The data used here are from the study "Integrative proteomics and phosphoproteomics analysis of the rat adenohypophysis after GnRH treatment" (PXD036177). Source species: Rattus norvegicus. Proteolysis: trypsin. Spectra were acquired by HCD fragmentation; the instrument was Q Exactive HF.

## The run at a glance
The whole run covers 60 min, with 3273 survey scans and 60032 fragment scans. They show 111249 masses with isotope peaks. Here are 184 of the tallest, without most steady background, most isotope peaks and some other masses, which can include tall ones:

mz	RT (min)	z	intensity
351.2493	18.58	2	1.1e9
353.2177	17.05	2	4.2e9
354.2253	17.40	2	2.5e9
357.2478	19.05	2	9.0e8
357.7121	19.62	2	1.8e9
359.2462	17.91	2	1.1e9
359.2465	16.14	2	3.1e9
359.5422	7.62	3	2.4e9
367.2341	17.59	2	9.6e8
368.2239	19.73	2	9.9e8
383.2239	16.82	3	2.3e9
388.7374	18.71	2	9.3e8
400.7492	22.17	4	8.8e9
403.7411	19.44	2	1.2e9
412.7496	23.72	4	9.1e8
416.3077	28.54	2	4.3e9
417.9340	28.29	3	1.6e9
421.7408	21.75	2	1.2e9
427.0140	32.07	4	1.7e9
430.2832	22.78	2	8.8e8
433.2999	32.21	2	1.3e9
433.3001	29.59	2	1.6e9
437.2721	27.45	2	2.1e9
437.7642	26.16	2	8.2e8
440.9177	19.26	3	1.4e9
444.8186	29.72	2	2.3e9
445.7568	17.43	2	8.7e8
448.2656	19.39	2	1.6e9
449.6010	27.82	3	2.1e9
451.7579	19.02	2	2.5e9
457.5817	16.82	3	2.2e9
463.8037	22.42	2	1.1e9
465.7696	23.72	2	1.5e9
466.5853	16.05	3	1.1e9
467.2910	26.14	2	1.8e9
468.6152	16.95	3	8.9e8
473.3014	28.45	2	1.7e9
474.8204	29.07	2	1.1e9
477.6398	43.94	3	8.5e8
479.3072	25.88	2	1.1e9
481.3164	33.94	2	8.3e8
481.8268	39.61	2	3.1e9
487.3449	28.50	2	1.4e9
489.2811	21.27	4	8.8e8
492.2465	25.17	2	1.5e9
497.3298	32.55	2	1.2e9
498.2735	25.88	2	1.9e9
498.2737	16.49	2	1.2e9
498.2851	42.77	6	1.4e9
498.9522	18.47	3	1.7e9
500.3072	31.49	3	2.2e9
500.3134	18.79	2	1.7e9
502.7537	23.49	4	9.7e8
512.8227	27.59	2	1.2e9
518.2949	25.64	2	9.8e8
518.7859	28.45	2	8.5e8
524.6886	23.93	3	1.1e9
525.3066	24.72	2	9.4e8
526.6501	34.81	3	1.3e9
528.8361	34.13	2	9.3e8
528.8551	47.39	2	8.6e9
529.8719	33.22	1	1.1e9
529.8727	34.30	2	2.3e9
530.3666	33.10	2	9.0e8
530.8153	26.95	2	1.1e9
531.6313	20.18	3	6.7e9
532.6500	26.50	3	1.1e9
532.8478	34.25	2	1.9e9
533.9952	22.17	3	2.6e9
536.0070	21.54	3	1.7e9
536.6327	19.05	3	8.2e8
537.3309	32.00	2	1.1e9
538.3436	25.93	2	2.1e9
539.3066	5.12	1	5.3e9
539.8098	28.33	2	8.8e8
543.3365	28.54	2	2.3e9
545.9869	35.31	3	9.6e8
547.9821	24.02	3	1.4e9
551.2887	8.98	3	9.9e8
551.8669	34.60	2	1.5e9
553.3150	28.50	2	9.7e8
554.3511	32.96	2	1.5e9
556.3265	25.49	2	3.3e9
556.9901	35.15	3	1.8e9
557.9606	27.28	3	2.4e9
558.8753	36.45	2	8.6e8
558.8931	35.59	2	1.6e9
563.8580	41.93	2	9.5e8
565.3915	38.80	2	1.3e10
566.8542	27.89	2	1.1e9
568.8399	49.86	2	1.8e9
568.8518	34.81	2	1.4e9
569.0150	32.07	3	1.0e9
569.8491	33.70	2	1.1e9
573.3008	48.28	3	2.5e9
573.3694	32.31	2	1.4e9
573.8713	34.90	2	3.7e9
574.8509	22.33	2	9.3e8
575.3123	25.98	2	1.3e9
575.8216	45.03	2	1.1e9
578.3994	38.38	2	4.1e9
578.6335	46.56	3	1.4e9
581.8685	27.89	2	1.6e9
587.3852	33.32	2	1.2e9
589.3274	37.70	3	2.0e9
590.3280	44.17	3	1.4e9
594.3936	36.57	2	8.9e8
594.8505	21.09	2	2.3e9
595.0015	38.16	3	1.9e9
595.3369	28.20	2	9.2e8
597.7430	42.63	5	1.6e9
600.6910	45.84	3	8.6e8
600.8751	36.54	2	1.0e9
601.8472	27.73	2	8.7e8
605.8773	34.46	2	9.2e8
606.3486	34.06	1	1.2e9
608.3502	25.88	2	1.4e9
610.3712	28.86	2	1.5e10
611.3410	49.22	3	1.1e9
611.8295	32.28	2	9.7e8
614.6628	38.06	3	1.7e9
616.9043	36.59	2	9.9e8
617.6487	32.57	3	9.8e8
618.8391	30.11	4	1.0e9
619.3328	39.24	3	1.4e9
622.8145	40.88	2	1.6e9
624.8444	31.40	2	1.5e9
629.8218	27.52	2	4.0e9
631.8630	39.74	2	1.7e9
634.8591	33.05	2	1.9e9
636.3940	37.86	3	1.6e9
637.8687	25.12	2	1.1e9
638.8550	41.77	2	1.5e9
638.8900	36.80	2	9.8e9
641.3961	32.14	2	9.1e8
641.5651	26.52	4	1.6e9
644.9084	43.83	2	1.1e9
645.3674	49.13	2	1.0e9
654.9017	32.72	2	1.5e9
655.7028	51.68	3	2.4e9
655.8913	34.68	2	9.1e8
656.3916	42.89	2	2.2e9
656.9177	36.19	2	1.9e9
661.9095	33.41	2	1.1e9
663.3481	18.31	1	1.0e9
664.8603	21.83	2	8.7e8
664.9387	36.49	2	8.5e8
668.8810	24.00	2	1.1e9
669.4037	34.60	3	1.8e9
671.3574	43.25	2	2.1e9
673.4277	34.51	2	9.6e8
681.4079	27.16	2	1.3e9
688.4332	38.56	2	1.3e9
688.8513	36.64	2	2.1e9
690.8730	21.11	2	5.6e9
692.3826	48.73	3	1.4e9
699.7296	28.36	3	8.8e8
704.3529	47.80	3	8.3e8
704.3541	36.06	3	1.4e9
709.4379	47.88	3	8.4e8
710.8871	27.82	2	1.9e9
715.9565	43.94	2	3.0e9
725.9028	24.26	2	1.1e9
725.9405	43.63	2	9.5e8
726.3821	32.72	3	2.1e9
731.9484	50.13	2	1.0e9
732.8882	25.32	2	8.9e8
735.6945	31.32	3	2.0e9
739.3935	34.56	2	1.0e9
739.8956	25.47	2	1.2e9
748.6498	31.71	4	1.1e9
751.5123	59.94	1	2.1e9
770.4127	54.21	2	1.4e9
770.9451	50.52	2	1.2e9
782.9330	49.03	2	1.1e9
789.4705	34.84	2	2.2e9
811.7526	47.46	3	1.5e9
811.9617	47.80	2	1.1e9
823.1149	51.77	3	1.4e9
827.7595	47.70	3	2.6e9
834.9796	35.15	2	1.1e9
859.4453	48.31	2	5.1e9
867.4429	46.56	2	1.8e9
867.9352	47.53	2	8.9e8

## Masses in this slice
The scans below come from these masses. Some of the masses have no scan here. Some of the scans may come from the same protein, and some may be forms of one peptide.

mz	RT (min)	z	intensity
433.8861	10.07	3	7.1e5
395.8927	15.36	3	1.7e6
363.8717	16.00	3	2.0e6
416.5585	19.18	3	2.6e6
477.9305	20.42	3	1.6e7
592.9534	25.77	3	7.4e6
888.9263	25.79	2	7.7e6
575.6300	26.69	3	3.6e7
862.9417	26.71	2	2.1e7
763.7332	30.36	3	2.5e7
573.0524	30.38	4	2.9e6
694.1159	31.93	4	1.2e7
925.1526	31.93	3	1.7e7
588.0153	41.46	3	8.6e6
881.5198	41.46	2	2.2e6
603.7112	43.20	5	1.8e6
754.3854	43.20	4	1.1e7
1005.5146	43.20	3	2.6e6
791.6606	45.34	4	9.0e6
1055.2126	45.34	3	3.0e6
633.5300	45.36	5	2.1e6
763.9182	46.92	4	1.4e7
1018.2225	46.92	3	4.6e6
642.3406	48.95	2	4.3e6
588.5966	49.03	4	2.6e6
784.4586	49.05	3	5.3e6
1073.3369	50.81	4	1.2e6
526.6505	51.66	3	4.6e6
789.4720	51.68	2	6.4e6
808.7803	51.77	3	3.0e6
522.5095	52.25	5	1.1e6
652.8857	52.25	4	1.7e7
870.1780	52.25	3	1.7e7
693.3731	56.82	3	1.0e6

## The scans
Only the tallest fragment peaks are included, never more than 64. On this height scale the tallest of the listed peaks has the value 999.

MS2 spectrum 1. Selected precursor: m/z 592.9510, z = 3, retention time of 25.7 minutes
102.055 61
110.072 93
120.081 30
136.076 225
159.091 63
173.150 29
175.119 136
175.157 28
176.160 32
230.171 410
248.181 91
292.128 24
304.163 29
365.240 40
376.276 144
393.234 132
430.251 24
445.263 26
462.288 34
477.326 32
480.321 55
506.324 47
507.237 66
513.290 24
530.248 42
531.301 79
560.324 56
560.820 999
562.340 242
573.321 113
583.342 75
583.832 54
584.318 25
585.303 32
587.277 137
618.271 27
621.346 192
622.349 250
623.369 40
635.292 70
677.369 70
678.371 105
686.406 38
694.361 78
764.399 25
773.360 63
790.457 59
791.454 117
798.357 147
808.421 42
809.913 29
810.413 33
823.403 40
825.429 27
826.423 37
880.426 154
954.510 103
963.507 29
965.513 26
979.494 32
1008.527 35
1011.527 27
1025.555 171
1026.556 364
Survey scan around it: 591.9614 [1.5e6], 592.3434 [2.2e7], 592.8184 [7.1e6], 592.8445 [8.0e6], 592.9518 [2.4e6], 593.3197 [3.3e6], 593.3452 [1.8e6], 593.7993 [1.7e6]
First choice: [TMT6plex]-AETYEGVYQC[Carbamidomethyl]TAR [99%]
From: Neuronal cell adhesion molecule (Nrcam, P97686)
Annotation:
102.055  Imm-E
136.076  Imm-Y
175.119  y1
230.171  intact tag
430.251  b2
507.237  y4
513.290  b3-H2O
531.301  b3
587.277  prec-NH3^3
618.271  y5-NH3
635.292  y5
694.361  b4
798.357  y6
823.403  b5
880.426  b6
979.494  b7

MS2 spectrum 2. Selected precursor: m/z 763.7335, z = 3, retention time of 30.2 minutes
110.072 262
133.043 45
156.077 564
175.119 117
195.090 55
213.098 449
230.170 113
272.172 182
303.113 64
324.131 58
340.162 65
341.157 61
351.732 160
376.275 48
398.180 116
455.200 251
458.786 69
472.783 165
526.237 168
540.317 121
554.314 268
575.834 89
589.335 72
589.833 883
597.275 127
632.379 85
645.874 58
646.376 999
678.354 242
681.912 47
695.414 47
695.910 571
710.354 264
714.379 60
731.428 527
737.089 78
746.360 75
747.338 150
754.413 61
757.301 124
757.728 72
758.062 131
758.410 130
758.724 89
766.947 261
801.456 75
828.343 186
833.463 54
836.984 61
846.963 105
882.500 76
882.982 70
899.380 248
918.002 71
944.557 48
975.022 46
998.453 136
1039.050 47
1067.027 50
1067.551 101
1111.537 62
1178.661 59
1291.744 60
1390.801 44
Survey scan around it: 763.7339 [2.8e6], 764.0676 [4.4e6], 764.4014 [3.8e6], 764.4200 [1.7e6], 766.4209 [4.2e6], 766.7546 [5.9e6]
First choice: [TMT6plex]-K[TMT6plex]DGGQYALVAAC[Carbamidomethyl]AAGGQGH [99%]
From: Trifunctional enzyme subunit beta, mitochondrial (Hadhb, Q60587)
Annotation:
110.072  Imm-H
133.043  Imm-C(cam)
156.077  y1
195.090  y2-H2O
213.098  y2
230.170  intact tag
303.113  int(AAC[Carbamidomethyl])
324.131  y3-NH3
341.157  y3
351.732  b2^2
398.180  y4
455.200  y5
472.783  b5^2
526.237  y6
554.314  b6^2
589.833  b7^2
597.275  y7
646.376  b8^2
695.910  b9^2
731.428  b10^2
757.301  y8
757.728  prec-H2O^3
758.062  prec-NH3^3
766.947  b11^2
828.343  y9
846.963  b12^2
899.380  y10
918.002  b14^2
944.557  b5
975.022  b16^2
998.453  y11
1039.050  b17^2
1067.551  b18^2
1111.537  y12
1178.661  b7
1291.744  b8
1390.801  b9

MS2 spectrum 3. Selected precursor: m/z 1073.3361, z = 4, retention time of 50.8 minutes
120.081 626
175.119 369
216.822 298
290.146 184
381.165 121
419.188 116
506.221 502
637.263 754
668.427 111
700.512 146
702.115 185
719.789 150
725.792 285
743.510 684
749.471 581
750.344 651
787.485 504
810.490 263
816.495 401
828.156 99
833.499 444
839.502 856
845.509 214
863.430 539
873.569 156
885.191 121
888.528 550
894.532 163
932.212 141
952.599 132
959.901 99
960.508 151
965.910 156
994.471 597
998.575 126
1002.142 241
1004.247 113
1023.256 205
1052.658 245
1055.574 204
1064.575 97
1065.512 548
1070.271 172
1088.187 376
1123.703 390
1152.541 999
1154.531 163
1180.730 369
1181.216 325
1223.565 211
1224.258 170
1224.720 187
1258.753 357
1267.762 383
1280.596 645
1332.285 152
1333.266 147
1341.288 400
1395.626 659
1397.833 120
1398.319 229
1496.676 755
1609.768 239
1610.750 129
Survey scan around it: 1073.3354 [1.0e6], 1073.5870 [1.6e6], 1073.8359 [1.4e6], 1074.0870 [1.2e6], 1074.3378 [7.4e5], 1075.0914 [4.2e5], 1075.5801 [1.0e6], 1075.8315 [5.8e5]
First choice: [TMT6plex]-LK[TMT6plex]PAFIK[TMT6plex]PYGTVTAANSSFLTDGASAMLIMSEDR [99%]
From: Trifunctional enzyme subunit beta, mitochondrial (Hadhb, Q60587)
Annotation:
120.081  Imm-F
175.119  y1
290.146  y2
419.188  y3
506.221  y4
637.263  y5
668.427  b12^3
700.512  b2
702.115  b13^3
725.792  b14^3
743.510  b7^2
749.471  b15^3
750.344  y6
787.485  b16^3
816.495  b17^3
845.509  b18^3
863.430  y7
873.569  b9^2
894.532  b19^3
932.212  b20^3
952.599  b11^2
965.910  b21^3
994.471  y8
1002.142  b12^2
1004.247  b22^3
1023.256  b23^3
1052.658  b13^2
1065.512  y9
1088.187  b14^2
1123.703  b15^2
1152.541  y10
1180.730  b16^2
1223.565  y11
1258.753  b18-H2O^2
1267.762  b18^2
1280.596  y12
1332.285  b19-H2O^2
1341.288  b19^2
1395.626  y13
1397.833  b20^2
1496.676  y14
1609.768  y15

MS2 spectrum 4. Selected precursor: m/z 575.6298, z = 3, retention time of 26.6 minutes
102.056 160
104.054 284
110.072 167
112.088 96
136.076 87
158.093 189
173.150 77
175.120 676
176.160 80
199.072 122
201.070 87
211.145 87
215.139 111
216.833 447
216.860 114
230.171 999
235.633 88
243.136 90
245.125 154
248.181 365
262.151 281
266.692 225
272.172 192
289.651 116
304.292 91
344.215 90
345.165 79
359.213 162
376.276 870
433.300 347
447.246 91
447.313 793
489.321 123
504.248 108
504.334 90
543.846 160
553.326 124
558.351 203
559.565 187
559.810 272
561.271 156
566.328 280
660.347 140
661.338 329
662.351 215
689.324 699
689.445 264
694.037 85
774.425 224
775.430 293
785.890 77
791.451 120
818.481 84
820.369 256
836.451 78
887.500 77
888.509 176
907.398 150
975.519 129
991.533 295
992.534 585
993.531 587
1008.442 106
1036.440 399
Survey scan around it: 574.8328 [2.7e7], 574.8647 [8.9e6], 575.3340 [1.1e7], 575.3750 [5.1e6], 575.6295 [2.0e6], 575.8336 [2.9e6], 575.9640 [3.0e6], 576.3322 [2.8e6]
First choice: [TMT6plex]-NC[Carbamidomethyl]GQMSEIEAK[TMT6plex] [99%]
From: Talin 1 (Tln1, A0A8I6ABG6)
Annotation:
102.056  Imm-E
104.054  Imm-M
230.171  intact tag
344.215  b1
376.276  y1
447.313  y2
504.248  b2
558.351  y3-H2O
561.271  b3
689.324  b4
689.445  y4
818.481  y5
820.369  b5
887.500  y6-H2O
907.398  b6
1008.442  a7
1036.440  b7

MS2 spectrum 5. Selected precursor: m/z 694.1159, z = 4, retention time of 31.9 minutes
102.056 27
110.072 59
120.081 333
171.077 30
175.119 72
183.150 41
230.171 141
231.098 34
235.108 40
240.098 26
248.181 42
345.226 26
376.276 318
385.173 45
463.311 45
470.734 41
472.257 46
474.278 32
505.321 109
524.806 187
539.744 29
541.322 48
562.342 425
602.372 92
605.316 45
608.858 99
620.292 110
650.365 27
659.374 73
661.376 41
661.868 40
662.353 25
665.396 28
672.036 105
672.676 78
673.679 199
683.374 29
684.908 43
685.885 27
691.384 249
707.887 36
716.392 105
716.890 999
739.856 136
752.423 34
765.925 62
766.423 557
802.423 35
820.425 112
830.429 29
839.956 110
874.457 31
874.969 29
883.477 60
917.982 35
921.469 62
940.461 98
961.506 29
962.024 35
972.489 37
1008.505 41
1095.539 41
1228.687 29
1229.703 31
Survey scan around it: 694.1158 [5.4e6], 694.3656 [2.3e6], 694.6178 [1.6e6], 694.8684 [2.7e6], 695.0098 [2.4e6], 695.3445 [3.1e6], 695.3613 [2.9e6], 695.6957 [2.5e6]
First choice: [TMT6plex]-K[TMT6plex]GSSETPATDVFSSTEEGEK[TMT6plex] [99%]
From: 26S proteasome non-ATPase regulatory subunit 12 (Psmd12, Q5XIC6)
Annotation:
102.056  Imm-E
120.081  Imm-F
230.171  intact tag
231.098  int(ET)
235.108  int(FS)
376.276  y1
385.173  int(PATD)
474.278  b5^2
505.321  y2
524.806  b6^2
562.342  y3
608.858  b8^2
650.365  b9-H2O^2
659.374  b9^2
691.384  y4
707.887  b10-H2O^2
716.890  b10^2
766.423  b11^2
802.423  y5-H2O
820.425  y5
839.956  b12^2
874.969  b13-NH3^2
883.477  b13^2
917.982  b14-H2O^2
921.469  y6
1008.505  y7
1095.539  y8
Apparently also in the isolation window: [TMT6plex]-DAGM[Oxidation]PIQGQPC[Carbamidomethyl]FC[Carbamidomethyl]K[TMT6plex] [z=3] - b4 620.292, y3 683.374, b6 830.429, y5 940.461

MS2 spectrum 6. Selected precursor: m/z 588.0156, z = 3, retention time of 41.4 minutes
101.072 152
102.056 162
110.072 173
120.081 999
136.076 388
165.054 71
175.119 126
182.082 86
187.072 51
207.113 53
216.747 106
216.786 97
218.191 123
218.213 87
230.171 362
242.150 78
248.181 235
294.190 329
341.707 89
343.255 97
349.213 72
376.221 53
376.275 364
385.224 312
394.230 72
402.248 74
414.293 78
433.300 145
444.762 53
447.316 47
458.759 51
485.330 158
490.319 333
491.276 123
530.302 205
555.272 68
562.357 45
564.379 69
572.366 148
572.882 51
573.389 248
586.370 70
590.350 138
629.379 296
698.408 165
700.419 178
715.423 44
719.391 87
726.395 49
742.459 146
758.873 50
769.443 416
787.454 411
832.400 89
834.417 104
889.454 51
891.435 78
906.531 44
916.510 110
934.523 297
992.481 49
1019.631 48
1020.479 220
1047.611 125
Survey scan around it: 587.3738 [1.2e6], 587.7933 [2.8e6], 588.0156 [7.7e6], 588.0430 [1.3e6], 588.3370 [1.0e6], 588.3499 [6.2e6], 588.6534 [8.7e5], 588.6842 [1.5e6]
First choice: [TMT6plex]-IAASQSFLQPGGK[TMT6plex] [99%]
From: Talin 1 (Tln1, A0A8I6ABG6)
Annotation:
101.072  Imm-Q
120.081  Imm-F
230.171  intact tag
242.150  int(LQ)
294.190  y4^2
343.255  b1
376.275  y1
414.293  b2
433.300  y2
485.330  b3
490.319  y3
572.366  b4
698.408  y5-NH3
700.419  b5
715.423  y5
769.443  b6-H2O
787.454  b6
906.531  a7
916.510  b7-H2O
934.523  b7
1047.611  b8

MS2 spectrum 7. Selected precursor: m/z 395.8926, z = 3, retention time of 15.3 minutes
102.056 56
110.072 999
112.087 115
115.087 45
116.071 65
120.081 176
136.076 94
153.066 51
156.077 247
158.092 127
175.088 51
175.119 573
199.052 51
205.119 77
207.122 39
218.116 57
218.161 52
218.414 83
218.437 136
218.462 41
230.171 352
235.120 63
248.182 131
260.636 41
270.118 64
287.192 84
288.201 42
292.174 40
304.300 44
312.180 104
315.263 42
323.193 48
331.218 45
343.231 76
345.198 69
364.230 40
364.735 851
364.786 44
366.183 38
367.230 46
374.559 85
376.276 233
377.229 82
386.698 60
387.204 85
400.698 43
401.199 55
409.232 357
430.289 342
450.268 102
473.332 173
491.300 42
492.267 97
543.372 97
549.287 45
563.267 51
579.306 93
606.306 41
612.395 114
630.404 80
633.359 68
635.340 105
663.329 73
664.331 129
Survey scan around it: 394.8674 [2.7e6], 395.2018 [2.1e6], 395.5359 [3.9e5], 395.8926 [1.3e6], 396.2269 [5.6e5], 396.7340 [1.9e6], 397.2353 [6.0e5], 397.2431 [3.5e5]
First choice: [TMT6plex]-TVLSM[Oxidation]PHR [99%]
From: IQ motif and SEC7 domain-containing protein 3 (Iqsec3, Q76M68)
Annotation:
110.072  Imm-H
112.087  Imm-R-NH3
158.092  y1-NH3
175.119  y1
205.119  y3^2
230.171  intact tag
312.180  y2
331.218  b1
374.559  prec-CH4SO^3
409.232  y3
430.289  b2
492.267  y4-CH4SO
543.372  b3
612.395  b4-H2O
630.404  b4

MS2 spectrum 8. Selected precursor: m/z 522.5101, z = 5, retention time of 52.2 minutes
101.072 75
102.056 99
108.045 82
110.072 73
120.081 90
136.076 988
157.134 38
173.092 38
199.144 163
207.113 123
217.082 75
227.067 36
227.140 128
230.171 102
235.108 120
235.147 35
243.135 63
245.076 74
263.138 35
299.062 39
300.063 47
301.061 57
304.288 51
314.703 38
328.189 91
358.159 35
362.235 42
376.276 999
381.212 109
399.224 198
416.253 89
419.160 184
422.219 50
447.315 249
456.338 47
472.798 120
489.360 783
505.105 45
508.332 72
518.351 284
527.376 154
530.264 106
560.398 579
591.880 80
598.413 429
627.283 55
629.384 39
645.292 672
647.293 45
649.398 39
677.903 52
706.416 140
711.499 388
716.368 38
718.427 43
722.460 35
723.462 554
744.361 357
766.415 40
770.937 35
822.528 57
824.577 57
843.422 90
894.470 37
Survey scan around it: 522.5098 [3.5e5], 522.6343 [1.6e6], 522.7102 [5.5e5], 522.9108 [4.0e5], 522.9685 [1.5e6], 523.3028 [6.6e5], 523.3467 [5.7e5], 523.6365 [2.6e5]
First choice: [TMT6plex]-LLAALLEDEGGN[Deamidated]GRPLLQAAK[TMT6plex] [95%]
From: Talin 1 (Tln1, A0A8I6ABG6)
Annotation:
101.072  Imm-Q
102.056  Imm-E
230.171  intact tag
358.159  int(LED)
376.276  y1
447.315  y2
456.338  b2
518.351  y3
527.376  b3
591.880  y9^2
598.413  b4
629.384  y4-NH3
649.398  y10^2
677.903  y11^2
706.416  y12^2
711.499  b5
770.937  y13^2
824.577  b6

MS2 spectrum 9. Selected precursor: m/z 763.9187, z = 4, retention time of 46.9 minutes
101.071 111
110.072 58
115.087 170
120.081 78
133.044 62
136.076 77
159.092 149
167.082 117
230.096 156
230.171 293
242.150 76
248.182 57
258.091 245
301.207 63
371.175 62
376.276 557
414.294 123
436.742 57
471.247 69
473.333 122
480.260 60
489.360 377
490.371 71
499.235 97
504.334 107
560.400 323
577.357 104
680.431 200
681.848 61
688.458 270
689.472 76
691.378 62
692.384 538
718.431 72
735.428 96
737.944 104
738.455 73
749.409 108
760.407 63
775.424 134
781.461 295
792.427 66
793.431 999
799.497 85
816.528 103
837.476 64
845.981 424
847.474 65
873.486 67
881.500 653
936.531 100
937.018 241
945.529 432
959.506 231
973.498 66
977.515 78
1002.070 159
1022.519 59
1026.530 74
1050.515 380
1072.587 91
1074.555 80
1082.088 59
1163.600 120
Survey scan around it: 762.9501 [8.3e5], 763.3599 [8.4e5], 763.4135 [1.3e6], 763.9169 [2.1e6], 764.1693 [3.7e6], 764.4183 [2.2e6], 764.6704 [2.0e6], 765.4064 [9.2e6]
First choice: [TMT6plex]-AIYDTPC[Carbamidomethyl]IQAESDK[TMT6plex]WQQALK[TMT6plex] [99%]
From: 26S proteasome non-ATPase regulatory subunit 12 (Psmd12, Q5XIC6)
Annotation:
101.071  Imm-Q
133.044  Imm-C(cam)
136.076  Imm-Y
159.092  Imm-W
230.096  int(PC[Carbamidomethyl]-CO)
230.171  intact tag
242.150  int(IQ)
258.091  int(PC[Carbamidomethyl])
301.207  b1
371.175  int(PC[Carbamidomethyl]I)
376.276  y1
414.294  b2
489.360  y2
499.235  int(PC[Carbamidomethyl]IQ)
560.400  y3
577.357  b3
680.431  y7^2
688.458  y4
692.384  b4
737.944  y8^2
775.424  b5-H2O
781.461  y9^2
793.431  b5
837.476  y10-NH3^2
845.981  y10^2
881.500  y11^2
936.531  y12-H2O^2
937.018  y12-NH3^2
945.529  y12^2
1002.070  y13^2
1022.519  a7
1050.515  b7
1082.088  y14^2
1163.600  b8

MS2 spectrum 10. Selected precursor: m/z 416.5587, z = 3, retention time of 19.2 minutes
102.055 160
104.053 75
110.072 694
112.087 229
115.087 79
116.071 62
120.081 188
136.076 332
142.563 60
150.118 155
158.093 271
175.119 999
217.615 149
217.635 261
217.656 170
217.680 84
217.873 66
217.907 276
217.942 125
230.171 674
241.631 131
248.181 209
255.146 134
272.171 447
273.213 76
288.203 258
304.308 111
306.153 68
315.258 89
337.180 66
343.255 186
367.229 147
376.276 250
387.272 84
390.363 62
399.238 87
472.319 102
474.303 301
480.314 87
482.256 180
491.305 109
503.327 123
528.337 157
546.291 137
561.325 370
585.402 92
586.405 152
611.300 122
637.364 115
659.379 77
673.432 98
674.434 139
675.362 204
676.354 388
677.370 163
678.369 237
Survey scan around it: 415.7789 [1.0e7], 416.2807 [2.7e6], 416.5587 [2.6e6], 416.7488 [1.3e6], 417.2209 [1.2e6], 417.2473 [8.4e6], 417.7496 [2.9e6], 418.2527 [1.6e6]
First choice: [TMT6plex]-HDEYSLVR [98%]
From: Talin 1 (Tln1, A0A8I6ABG6)
Annotation:
102.055  Imm-E
110.072  Imm-H
112.087  Imm-R-NH3
136.076  Imm-Y
158.093  y1-NH3
175.119  y1
230.171  intact tag
241.631  b2^2
306.153  b3^2
367.229  b1
387.272  y3
474.303  y4
482.256  b2
611.300  b3
637.364  y5

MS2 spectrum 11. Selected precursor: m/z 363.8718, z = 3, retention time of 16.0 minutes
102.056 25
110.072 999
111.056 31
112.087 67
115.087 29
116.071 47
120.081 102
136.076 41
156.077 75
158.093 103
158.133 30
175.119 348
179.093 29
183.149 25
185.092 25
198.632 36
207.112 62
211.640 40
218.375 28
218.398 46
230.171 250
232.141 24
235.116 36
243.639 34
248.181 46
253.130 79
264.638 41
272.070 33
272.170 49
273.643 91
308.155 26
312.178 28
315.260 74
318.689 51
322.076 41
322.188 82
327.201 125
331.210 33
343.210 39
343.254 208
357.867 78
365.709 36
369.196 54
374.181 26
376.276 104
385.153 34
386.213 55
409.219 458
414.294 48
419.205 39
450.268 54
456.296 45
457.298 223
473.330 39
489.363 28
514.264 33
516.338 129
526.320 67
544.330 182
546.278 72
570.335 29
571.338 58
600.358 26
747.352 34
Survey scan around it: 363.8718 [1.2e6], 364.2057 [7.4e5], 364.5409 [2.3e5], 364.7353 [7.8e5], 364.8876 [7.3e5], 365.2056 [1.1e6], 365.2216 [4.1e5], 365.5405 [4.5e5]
First choice: [TMT6plex]-INSHSFR [99%]
From: RNA binding motif protein 11 (Rbm11, A0ABK0M7M4)
Annotation:
110.072  Imm-H
112.087  Imm-R-NH3
120.081  Imm-F
158.093  y1-NH3
175.119  y1
230.171  intact tag
264.638  y4-H2O^2
273.643  y4^2
308.155  y5-H2O^2
315.260  a1
322.188  y2
343.254  b1
357.867  prec-H2O^3
374.181  y6^2
409.219  y3
457.298  b2
516.338  a3
526.320  b3-H2O
544.330  b3
546.278  y4
747.352  y6

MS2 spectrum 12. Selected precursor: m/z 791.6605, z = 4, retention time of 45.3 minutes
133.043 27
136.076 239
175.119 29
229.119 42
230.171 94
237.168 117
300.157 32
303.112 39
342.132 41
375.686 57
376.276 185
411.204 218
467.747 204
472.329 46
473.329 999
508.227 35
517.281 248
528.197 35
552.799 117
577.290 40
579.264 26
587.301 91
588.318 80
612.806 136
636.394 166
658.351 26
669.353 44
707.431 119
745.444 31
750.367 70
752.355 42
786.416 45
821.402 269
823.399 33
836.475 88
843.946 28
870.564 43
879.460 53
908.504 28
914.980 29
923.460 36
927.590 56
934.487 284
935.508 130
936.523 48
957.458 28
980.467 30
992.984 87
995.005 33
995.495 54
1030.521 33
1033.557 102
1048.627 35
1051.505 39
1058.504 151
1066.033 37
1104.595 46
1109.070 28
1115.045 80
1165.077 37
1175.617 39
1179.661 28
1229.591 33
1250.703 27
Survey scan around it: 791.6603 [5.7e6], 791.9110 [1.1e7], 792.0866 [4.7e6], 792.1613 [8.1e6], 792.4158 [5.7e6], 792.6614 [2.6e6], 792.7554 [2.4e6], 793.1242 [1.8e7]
First choice: [TMT6plex]-DGGQYALVAAC[Carbamidomethyl]AAGGQGHAMIVEAYPK[TMT6plex] [99%]
From: Trifunctional enzyme subunit beta, mitochondrial (Hadhb, Q60587)
Annotation:
133.043  Imm-C(cam)
136.076  Imm-Y
229.119  int(VE)
230.171  intact tag
237.168  y2^2
300.157  int(VEA)
303.112  int(AAC[Carbamidomethyl])
376.276  y1
473.329  y2
587.301  b4
636.394  y3
707.431  y4
750.367  b5
821.402  b6
836.475  y5
843.946  y14^2
879.460  y15^2
914.980  y16^2
934.487  b7
957.458  b18^2
992.984  b19^2
995.005  y17^2
1030.521  y18^2
1033.557  b8
1048.627  y7
1058.504  b20^2
1066.033  y19^2
1104.595  b9
1115.045  b21^2
1175.617  b10
1179.661  y8
1250.703  y9

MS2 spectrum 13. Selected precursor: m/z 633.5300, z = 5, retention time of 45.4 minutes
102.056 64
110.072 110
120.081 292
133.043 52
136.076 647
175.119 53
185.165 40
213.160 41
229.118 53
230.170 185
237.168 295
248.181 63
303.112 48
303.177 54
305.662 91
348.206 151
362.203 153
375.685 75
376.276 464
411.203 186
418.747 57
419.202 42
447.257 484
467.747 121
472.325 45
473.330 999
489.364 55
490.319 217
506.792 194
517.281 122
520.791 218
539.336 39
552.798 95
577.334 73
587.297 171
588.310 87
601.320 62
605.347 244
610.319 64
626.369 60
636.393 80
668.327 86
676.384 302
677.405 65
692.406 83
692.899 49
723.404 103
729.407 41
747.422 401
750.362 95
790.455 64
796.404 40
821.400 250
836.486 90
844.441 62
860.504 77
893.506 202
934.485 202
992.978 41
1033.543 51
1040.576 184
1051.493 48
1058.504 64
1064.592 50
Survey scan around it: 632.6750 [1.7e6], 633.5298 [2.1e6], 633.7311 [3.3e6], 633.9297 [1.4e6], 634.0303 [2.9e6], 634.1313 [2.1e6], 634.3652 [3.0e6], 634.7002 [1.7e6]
The same neutral mass as scan 12, at another charge and at about the same time. Shared peaks include that scan's b7, b8, b19^2, b20^2, y1, y2, y2^2 and y3.
First choice: [TMT6plex]-DGGQYALVAAC[Carbamidomethyl]AAGGQGHAMIVEAYPK[TMT6plex] [90%]
From: Trifunctional enzyme subunit beta, mitochondrial (Hadhb, Q60587)
Annotation:
102.056  Imm-E
110.072  Imm-H
133.043  Imm-C(cam)
136.076  Imm-Y
230.170  intact tag
237.168  y2^2
303.112  int(AAC[Carbamidomethyl])
376.276  y1
473.330  y2
587.297  b4
610.319  y16^3
636.393  y3
750.362  b5
821.400  b6
934.485  b7
992.978  b19^2
1033.543  b8
1058.504  b20^2
Apparently also in the isolation window: [TMT6plex]-HENILGFIAADNK[TMT6plex] [z=3] - y2 490.319, y3 605.347, y4 676.384, b4 723.404, y5 747.422, b5 836.486, y6 860.504, b6 893.506, b7 1040.576, y8 1064.592

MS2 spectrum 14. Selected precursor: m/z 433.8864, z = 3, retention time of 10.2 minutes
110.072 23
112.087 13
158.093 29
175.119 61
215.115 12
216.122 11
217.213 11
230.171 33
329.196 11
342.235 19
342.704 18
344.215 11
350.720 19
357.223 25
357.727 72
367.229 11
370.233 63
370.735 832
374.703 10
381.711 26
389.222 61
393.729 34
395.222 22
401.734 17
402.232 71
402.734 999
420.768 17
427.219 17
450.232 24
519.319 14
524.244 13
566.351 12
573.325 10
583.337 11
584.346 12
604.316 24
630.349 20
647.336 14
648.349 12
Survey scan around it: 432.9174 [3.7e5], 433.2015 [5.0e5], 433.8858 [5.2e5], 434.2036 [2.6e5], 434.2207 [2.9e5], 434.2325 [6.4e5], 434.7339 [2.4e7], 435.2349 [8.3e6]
First choice: [TMT6plex]-TASDM[Oxidation]VSTSR [90%]
From: 26S proteasome non-ATPase regulatory subunit 12 (Psmd12, Q5XIC6)
Annotation:
112.087  Imm-R-NH3
158.093  y1-NH3
175.119  y1
230.171  intact tag
450.232  y4
604.316  b4

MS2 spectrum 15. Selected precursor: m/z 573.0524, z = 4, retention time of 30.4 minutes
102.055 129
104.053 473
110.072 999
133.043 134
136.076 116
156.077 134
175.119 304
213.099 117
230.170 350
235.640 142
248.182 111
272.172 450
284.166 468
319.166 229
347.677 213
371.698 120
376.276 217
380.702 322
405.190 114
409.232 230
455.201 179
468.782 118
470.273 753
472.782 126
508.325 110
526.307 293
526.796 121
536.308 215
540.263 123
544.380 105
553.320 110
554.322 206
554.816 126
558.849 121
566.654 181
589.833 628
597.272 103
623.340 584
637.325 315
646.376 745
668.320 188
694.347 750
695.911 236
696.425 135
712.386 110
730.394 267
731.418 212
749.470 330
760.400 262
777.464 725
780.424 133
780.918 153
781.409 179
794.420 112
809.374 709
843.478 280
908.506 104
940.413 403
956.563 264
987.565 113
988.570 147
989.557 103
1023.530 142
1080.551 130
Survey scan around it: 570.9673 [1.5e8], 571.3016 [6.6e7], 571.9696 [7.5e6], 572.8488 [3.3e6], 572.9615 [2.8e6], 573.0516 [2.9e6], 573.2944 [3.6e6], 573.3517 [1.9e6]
Same neutral mass as scan 2, at another charge and at about the same time. Recurring here: that scan's b5^2, b7^2, b8^2, b9^2, y1, y2, y5 and y7.
First choice: [TMT6plex]-K[TMT6plex]DGGQYALVAAC[Carbamidomethyl]AAGGQGH [99%]
From: Trifunctional enzyme subunit beta, mitochondrial (Hadhb, Q60587)
Annotation:
110.072  Imm-H
133.043  Imm-C(cam)
136.076  Imm-Y
156.077  y1
213.099  y2
230.170  intact tag
455.201  y5
472.782  b5^2
589.833  b7^2
597.272  y7
646.376  b8^2
695.911  b9^2

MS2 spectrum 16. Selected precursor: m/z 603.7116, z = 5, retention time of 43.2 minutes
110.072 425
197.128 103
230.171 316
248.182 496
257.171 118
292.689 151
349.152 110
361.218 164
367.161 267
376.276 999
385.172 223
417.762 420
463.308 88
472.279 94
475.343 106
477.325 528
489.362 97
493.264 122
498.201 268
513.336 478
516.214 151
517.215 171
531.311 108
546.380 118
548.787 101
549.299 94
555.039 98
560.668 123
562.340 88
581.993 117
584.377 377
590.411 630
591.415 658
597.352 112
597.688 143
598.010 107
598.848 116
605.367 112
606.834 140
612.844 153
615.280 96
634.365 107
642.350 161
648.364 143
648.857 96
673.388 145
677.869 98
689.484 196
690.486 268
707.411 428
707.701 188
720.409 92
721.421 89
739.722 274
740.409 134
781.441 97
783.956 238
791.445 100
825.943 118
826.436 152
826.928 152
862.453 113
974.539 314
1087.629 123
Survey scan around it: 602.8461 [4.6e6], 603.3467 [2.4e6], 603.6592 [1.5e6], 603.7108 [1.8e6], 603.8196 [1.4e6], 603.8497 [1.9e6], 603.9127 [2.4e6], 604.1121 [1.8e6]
First choice: [TMT6plex]-MVAAATNNLC[Carbamidomethyl]EAANAAVQGHASQEK[TMT6plex] [90%]
From: Talin 1 (Tln1, A0A8I6ABG6)
Annotation:
110.072  Imm-H
230.171  intact tag
376.276  y1
493.264  y7^2
531.311  b3
548.787  y8-NH3^2
606.834  y9^2
642.350  y10^2
673.388  b5
677.869  y11^2
720.409  y4
791.445  y5

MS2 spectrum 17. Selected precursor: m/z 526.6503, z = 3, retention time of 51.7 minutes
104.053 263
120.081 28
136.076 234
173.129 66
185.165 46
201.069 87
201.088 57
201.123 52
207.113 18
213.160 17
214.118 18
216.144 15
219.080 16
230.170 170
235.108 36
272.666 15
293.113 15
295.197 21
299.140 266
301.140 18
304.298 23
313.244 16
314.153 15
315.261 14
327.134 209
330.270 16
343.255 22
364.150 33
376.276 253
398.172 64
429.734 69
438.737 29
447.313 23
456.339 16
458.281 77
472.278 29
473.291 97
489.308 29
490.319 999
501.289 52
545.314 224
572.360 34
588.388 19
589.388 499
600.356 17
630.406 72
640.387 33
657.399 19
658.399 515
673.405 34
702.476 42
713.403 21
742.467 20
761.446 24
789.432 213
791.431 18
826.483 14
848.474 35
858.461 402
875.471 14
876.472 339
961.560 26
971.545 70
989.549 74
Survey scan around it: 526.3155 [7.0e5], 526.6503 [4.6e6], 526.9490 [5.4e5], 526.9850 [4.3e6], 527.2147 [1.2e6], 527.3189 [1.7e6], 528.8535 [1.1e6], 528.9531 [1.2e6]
First choice: [TMT6plex]-LN[Deamidated]SLMSLVNK[TMT6plex] [99%]
From: 26S proteasome non-ATPase regulatory subunit 12 (Psmd12, Q5XIC6)
Annotation:
104.053  Imm-M
173.129  int(SL-CO)
185.165  int(LV-CO)
201.069  int(MS-H2O)
201.123  int(SL)
213.160  int(LV)
214.118  int(VN)
219.080  int(MS)
230.170  intact tag
295.197  y3^2
315.261  a1
343.255  b1
376.276  y1
458.281  b2
473.291  y2-NH3
490.319  y2
545.314  b3
572.360  y3-NH3
589.388  y3
630.406  a4
640.387  b4-H2O
658.399  b4
702.476  y4
761.446  a5
789.432  b5
848.474  a6
858.461  b6-H2O
876.472  b6
961.560  a7
971.545  b7-H2O
989.549  b7

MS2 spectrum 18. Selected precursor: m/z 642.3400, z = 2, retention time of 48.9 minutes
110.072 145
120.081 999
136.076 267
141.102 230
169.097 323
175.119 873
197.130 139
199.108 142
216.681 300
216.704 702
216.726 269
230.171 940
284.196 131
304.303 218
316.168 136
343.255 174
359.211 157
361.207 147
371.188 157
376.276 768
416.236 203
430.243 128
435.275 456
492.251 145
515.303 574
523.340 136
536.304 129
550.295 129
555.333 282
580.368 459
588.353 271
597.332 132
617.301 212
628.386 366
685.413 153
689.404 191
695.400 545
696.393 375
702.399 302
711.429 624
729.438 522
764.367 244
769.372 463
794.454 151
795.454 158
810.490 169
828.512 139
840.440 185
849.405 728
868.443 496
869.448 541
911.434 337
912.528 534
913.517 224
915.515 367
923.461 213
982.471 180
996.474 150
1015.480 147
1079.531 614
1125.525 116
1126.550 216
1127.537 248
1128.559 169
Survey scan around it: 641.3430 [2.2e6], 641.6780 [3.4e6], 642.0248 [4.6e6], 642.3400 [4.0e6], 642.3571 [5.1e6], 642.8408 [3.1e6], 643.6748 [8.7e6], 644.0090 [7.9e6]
First choice: [TMT6plex]-MMLEDFIR [98%]
From: IQ motif and SEC7 domain-containing protein 3 (Iqsec3, Q76M68)
Annotation:
120.081  Imm-F
175.119  y1
230.171  intact tag
361.207  b1
435.275  y3
492.251  b2
550.295  y4
849.405  b5
923.461  y7
996.474  b6

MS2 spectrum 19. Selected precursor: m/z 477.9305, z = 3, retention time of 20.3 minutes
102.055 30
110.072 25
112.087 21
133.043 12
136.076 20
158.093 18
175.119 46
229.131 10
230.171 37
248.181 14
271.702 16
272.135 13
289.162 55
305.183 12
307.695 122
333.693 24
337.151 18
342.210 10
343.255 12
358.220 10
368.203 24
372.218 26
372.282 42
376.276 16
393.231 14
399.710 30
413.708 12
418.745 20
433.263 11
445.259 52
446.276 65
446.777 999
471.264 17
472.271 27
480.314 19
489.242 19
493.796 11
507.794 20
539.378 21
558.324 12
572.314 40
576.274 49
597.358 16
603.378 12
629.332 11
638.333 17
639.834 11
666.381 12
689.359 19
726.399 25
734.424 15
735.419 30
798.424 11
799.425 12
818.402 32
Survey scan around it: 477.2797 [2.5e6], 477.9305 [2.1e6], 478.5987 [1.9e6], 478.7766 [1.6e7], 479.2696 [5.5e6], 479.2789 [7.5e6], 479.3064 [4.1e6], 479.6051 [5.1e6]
First choice: [TMT6plex]-RLDELSAENR [99%]
From: IQ motif and SEC7 domain-containing protein 3 (Iqsec3, Q76M68)
Annotation:
102.055  Imm-E
112.087  Imm-R-NH3
158.093  y1-NH3
175.119  y1
230.171  intact tag
272.135  y2-NH3
289.162  y2
307.695  b3^2
372.218  b4^2
472.271  b6^2
489.242  y4
507.794  b7^2
572.314  b8^2
576.274  y5
597.358  b3-NH3
629.332  b9^2
689.359  y6
726.399  b4-NH3
818.402  y7

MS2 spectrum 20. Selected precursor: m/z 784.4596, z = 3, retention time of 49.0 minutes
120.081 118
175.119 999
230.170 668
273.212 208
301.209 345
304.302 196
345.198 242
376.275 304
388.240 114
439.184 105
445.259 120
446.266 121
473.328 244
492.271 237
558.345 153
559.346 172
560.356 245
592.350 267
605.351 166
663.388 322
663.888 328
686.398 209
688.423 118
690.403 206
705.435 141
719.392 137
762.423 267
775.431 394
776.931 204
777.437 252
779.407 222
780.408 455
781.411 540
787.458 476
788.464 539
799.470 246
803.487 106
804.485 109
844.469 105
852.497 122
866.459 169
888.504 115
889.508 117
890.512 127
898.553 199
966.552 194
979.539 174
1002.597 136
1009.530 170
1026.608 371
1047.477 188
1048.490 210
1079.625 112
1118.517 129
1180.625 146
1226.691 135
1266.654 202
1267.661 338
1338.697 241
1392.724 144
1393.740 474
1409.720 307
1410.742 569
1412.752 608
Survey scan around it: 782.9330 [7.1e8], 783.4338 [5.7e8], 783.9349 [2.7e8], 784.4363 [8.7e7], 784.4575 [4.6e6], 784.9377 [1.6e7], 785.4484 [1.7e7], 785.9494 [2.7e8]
First choice: [TMT6plex]-LLDDLVQPPTITQQSPK[TMT6plex] [90%]
From: Neuronal cell adhesion molecule (Nrcam, P97686)
Annotation:
230.170  intact tag
376.275  y1
473.328  y2
560.356  y3
663.388  y10^2
663.888  y10^2 iso1
686.398  b4
688.423  y4
799.470  b5
898.553  b6
1026.608  b7

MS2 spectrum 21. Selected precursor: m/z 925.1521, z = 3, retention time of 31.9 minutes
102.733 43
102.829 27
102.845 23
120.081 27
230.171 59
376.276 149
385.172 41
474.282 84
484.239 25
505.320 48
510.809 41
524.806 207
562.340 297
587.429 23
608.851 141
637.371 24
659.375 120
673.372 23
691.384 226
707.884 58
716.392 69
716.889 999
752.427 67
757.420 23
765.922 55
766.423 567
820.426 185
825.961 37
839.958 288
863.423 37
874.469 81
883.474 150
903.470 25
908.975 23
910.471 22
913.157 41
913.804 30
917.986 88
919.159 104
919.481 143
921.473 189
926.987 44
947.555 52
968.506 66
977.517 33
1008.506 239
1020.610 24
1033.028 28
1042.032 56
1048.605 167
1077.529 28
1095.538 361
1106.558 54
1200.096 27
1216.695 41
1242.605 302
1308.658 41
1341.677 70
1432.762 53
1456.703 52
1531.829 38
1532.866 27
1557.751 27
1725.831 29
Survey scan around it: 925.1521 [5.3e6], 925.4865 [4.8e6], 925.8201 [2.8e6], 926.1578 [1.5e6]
The same neutral mass as scan 5, at another charge and at about the same time. Recurring here: scan 5's y1, y2, y3, y4, y5, y6, y7 and y8.
First choice: [TMT6plex]-K[TMT6plex]GSSETPATDVFSSTEEGEK[TMT6plex] [99%]
From: 26S proteasome non-ATPase regulatory subunit 12 (Psmd12, Q5XIC6)
Annotation:
120.081  Imm-F
230.171  intact tag
376.276  y1
385.172  int(PATD)
474.282  b5^2
484.239  int(PATDV)
505.320  y2
524.806  b6^2
562.340  y3
587.429  b1
608.851  b8^2
659.375  b9^2
673.372  y4-H2O
691.384  y4
707.884  b10-H2O^2
716.889  b10^2
757.420  b11-H2O^2
766.423  b11^2
820.426  y5
839.958  b12^2
863.423  y14^2
874.469  b13-H2O^2
883.474  b13^2
903.470  y6-H2O
917.986  b14-H2O^2
919.481  prec-NH3^3
921.473  y6
926.987  b14^2
947.555  b5
968.506  b15-H2O^2
977.517  b15^2
1008.506  y7
1020.610  a6
1033.028  b16-H2O^2
1042.032  b16^2
1048.605  b6
1077.529  y8-H2O
1095.538  y8
1106.558  b17^2
1216.695  b8
1242.605  y9
1341.677  y10
1432.762  b10
1456.703  y11
1531.829  b11
1557.751  y12
1725.831  y14

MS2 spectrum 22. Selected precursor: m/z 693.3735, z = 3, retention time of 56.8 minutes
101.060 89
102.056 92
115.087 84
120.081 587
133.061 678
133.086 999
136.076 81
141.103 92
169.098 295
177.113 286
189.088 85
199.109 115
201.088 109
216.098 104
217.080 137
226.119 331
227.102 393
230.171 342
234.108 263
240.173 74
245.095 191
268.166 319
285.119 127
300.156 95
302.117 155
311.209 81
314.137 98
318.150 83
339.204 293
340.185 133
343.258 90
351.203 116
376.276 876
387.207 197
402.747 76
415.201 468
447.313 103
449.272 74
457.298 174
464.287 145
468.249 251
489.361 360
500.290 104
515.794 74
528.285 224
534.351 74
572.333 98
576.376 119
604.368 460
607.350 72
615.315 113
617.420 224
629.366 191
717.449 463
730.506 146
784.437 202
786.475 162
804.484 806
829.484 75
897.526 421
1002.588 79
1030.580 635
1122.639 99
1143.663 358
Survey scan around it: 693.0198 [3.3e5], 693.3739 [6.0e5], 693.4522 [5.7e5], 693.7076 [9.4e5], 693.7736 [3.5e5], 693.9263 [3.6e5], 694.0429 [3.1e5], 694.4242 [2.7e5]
First choice: [TMT6plex]-LNFLSPELPAVAEFSTN [99%]
From: Trifunctional enzyme subunit beta, mitochondrial (Hadhb, Q60587)
Annotation:
102.056  Imm-E
120.081  Imm-F
133.061  y1
216.098  y2-H2O
217.080  y2-NH3
230.171  intact tag
234.108  y2
268.166  int(PAV)
300.156  int(VAE)
314.137  int(SPE)
339.204  int(PAVA)
340.185  int(PEL)
343.258  b1
457.298  b2
468.249  int(PAVAE)
576.376  a3
604.368  b3
607.350  int(PELPAV)
615.315  int(PAVAEF)
717.449  b4
786.475  b5-H2O
804.484  b5
1002.588  a7
1030.580  b7
1143.663  b8

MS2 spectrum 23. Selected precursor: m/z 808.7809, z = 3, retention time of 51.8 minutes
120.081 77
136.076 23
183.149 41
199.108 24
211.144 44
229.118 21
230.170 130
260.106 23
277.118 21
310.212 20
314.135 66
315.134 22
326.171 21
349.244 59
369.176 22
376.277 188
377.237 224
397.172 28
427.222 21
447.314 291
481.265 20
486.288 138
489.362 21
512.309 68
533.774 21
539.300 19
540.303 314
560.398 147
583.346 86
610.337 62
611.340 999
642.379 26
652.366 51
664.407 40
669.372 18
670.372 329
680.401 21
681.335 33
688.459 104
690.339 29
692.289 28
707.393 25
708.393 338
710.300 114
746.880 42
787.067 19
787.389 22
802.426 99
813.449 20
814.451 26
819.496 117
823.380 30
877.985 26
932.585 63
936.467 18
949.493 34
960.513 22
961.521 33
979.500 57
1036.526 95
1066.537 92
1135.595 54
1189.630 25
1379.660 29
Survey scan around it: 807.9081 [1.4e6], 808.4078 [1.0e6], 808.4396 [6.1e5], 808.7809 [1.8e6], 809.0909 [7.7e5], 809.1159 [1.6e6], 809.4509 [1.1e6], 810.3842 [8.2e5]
First choice: [TMT6plex]-GAGAPSPPDSPTDILMQLAK[TMT6plex] [99%]
From: Talin 1 (Tln1, A0A8I6ABG6)
Annotation:
230.170  intact tag
314.135  int(PTD)
376.277  y1
397.172  int(SPPD)
427.222  int(PTDI)
447.314  y2
486.288  b4
540.303  int(PTDIL)
560.398  y3
583.346  b5
642.379  a6
652.366  b6-H2O
670.372  b6
688.459  y4
819.496  y5
877.985  y14^2
932.585  y6
961.521  y16-NH3^2
979.500  b9
1066.537  b10
1379.660  b13

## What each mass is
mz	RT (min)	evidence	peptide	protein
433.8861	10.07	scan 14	[TMT6plex]-TASDM[Oxidation]VSTSR	Psmd12
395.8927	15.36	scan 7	[TMT6plex]-TVLSM[Oxidation]PHR	Iqsec3
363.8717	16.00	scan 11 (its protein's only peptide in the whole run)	[TMT6plex]-INSHSFR	Rbm11 (rests on one peptide)
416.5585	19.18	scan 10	[TMT6plex]-HDEYSLVR	Tln1
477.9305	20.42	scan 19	[TMT6plex]-RLDELSAENR	Iqsec3
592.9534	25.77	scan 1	[TMT6plex]-AETYEGVYQC[Carbamidomethyl]TAR	Nrcam
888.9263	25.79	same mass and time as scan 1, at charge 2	[TMT6plex]-AETYEGVYQC[Carbamidomethyl]TAR	Nrcam
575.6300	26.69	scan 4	[TMT6plex]-NC[Carbamidomethyl]GQMSEIEAK[TMT6plex]	Tln1
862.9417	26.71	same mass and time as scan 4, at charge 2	[TMT6plex]-NC[Carbamidomethyl]GQMSEIEAK[TMT6plex]	Tln1
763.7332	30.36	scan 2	[TMT6plex]-K[TMT6plex]DGGQYALVAAC[Carbamidomethyl]AAGGQGH	Hadhb
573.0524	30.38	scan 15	[TMT6plex]-K[TMT6plex]DGGQYALVAAC[Carbamidomethyl]AAGGQGH	Hadhb
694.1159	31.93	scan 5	[TMT6plex]-K[TMT6plex]GSSETPATDVFSSTEEGEK[TMT6plex]	Psmd12
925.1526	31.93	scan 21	[TMT6plex]-K[TMT6plex]GSSETPATDVFSSTEEGEK[TMT6plex]	Psmd12
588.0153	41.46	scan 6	[TMT6plex]-IAASQSFLQPGGK[TMT6plex]	Tln1
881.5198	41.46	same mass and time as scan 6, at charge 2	[TMT6plex]-IAASQSFLQPGGK[TMT6plex]	Tln1
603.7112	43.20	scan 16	[TMT6plex]-MVAAATNNLC[Carbamidomethyl]EAANAAVQGHASQEK[TMT6plex]	Tln1
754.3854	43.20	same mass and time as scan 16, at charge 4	[TMT6plex]-MVAAATNNLC[Carbamidomethyl]EAANAAVQGHASQEK[TMT6plex]	Tln1
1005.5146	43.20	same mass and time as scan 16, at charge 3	[TMT6plex]-MVAAATNNLC[Carbamidomethyl]EAANAAVQGHASQEK[TMT6plex]	Tln1
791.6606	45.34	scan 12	[TMT6plex]-DGGQYALVAAC[Carbamidomethyl]AAGGQGHAMIVEAYPK[TMT6plex]	Hadhb
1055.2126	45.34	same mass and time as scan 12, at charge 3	[TMT6plex]-DGGQYALVAAC[Carbamidomethyl]AAGGQGHAMIVEAYPK[TMT6plex]	Hadhb
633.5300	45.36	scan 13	[TMT6plex]-DGGQYALVAAC[Carbamidomethyl]AAGGQGHAMIVEAYPK[TMT6plex]	Hadhb
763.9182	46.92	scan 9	[TMT6plex]-AIYDTPC[Carbamidomethyl]IQAESDK[TMT6plex]WQQALK[TMT6plex]	Psmd12
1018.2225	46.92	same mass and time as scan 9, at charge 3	[TMT6plex]-AIYDTPC[Carbamidomethyl]IQAESDK[TMT6plex]WQQALK[TMT6plex]	Psmd12
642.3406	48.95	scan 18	[TMT6plex]-MMLEDFIR	Iqsec3
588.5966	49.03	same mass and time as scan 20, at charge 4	[TMT6plex]-LLDDLVQPPTITQQSPK[TMT6plex]	Nrcam
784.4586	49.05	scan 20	[TMT6plex]-LLDDLVQPPTITQQSPK[TMT6plex]	Nrcam
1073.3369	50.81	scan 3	[TMT6plex]-LK[TMT6plex]PAFIK[TMT6plex]PYGTVTAANSSFLTDGASAMLIMSEDR	Hadhb
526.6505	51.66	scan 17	[TMT6plex]-LN[Deamidated]SLMSLVNK[TMT6plex]	Psmd12
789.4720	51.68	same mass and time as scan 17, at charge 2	[TMT6plex]-LN[Deamidated]SLMSLVNK[TMT6plex]	Psmd12
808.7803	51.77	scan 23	[TMT6plex]-GAGAPSPPDSPTDILMQLAK[TMT6plex]	Tln1
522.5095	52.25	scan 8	[TMT6plex]-LLAALLEDEGGN[Deamidated]GRPLLQAAK[TMT6plex]	Tln1
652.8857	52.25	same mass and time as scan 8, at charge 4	[TMT6plex]-LLAALLEDEGGN[Deamidated]GRPLLQAAK[TMT6plex]	Tln1
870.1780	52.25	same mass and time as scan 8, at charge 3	[TMT6plex]-LLAALLEDEGGN[Deamidated]GRPLLQAAK[TMT6plex]	Tln1
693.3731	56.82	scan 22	[TMT6plex]-LNFLSPELPAVAEFSTN	Hadhb

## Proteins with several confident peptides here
- Scans 1 and 20: 2 peptides of Neuronal cell adhesion molecule (Nrcam, P97686). These scans cover residues 38-54 and 114-126 of its 1214 residues.
- Scans 2, 3, 12, 13, 15 and 22: 4 peptides of Trifunctional enzyme subunit beta, mitochondrial (Hadhb, Q60587). These scans cover residues 205-221, 293-326 and 448-475 of its 475 residues.
- Scans 4, 6, 8, 10, 16 and 23: 6 peptides of Talin 1 (Tln1, A0A8I6ABG6). These scans cover residues 124-131, 285-295, 593-613, 671-690, 1004-1016 and 2416-2440 of its 2558 residues.
- Scans 5, 9, 14, 17 and 21: 4 peptides of 26S proteasome non-ATPase regulatory subunit 12 (Psmd12, Q5XIC6). These scans cover residues 56-65, 249-268, 330-349 and 432-441 of its 456 residues.
- Scans 7, 18 and 19: 3 peptides of IQ motif and SEC7 domain-containing protein 3 (Iqsec3, Q76M68). These scans cover residues 42-51, 806-813 and 863-870 of its 1194 residues.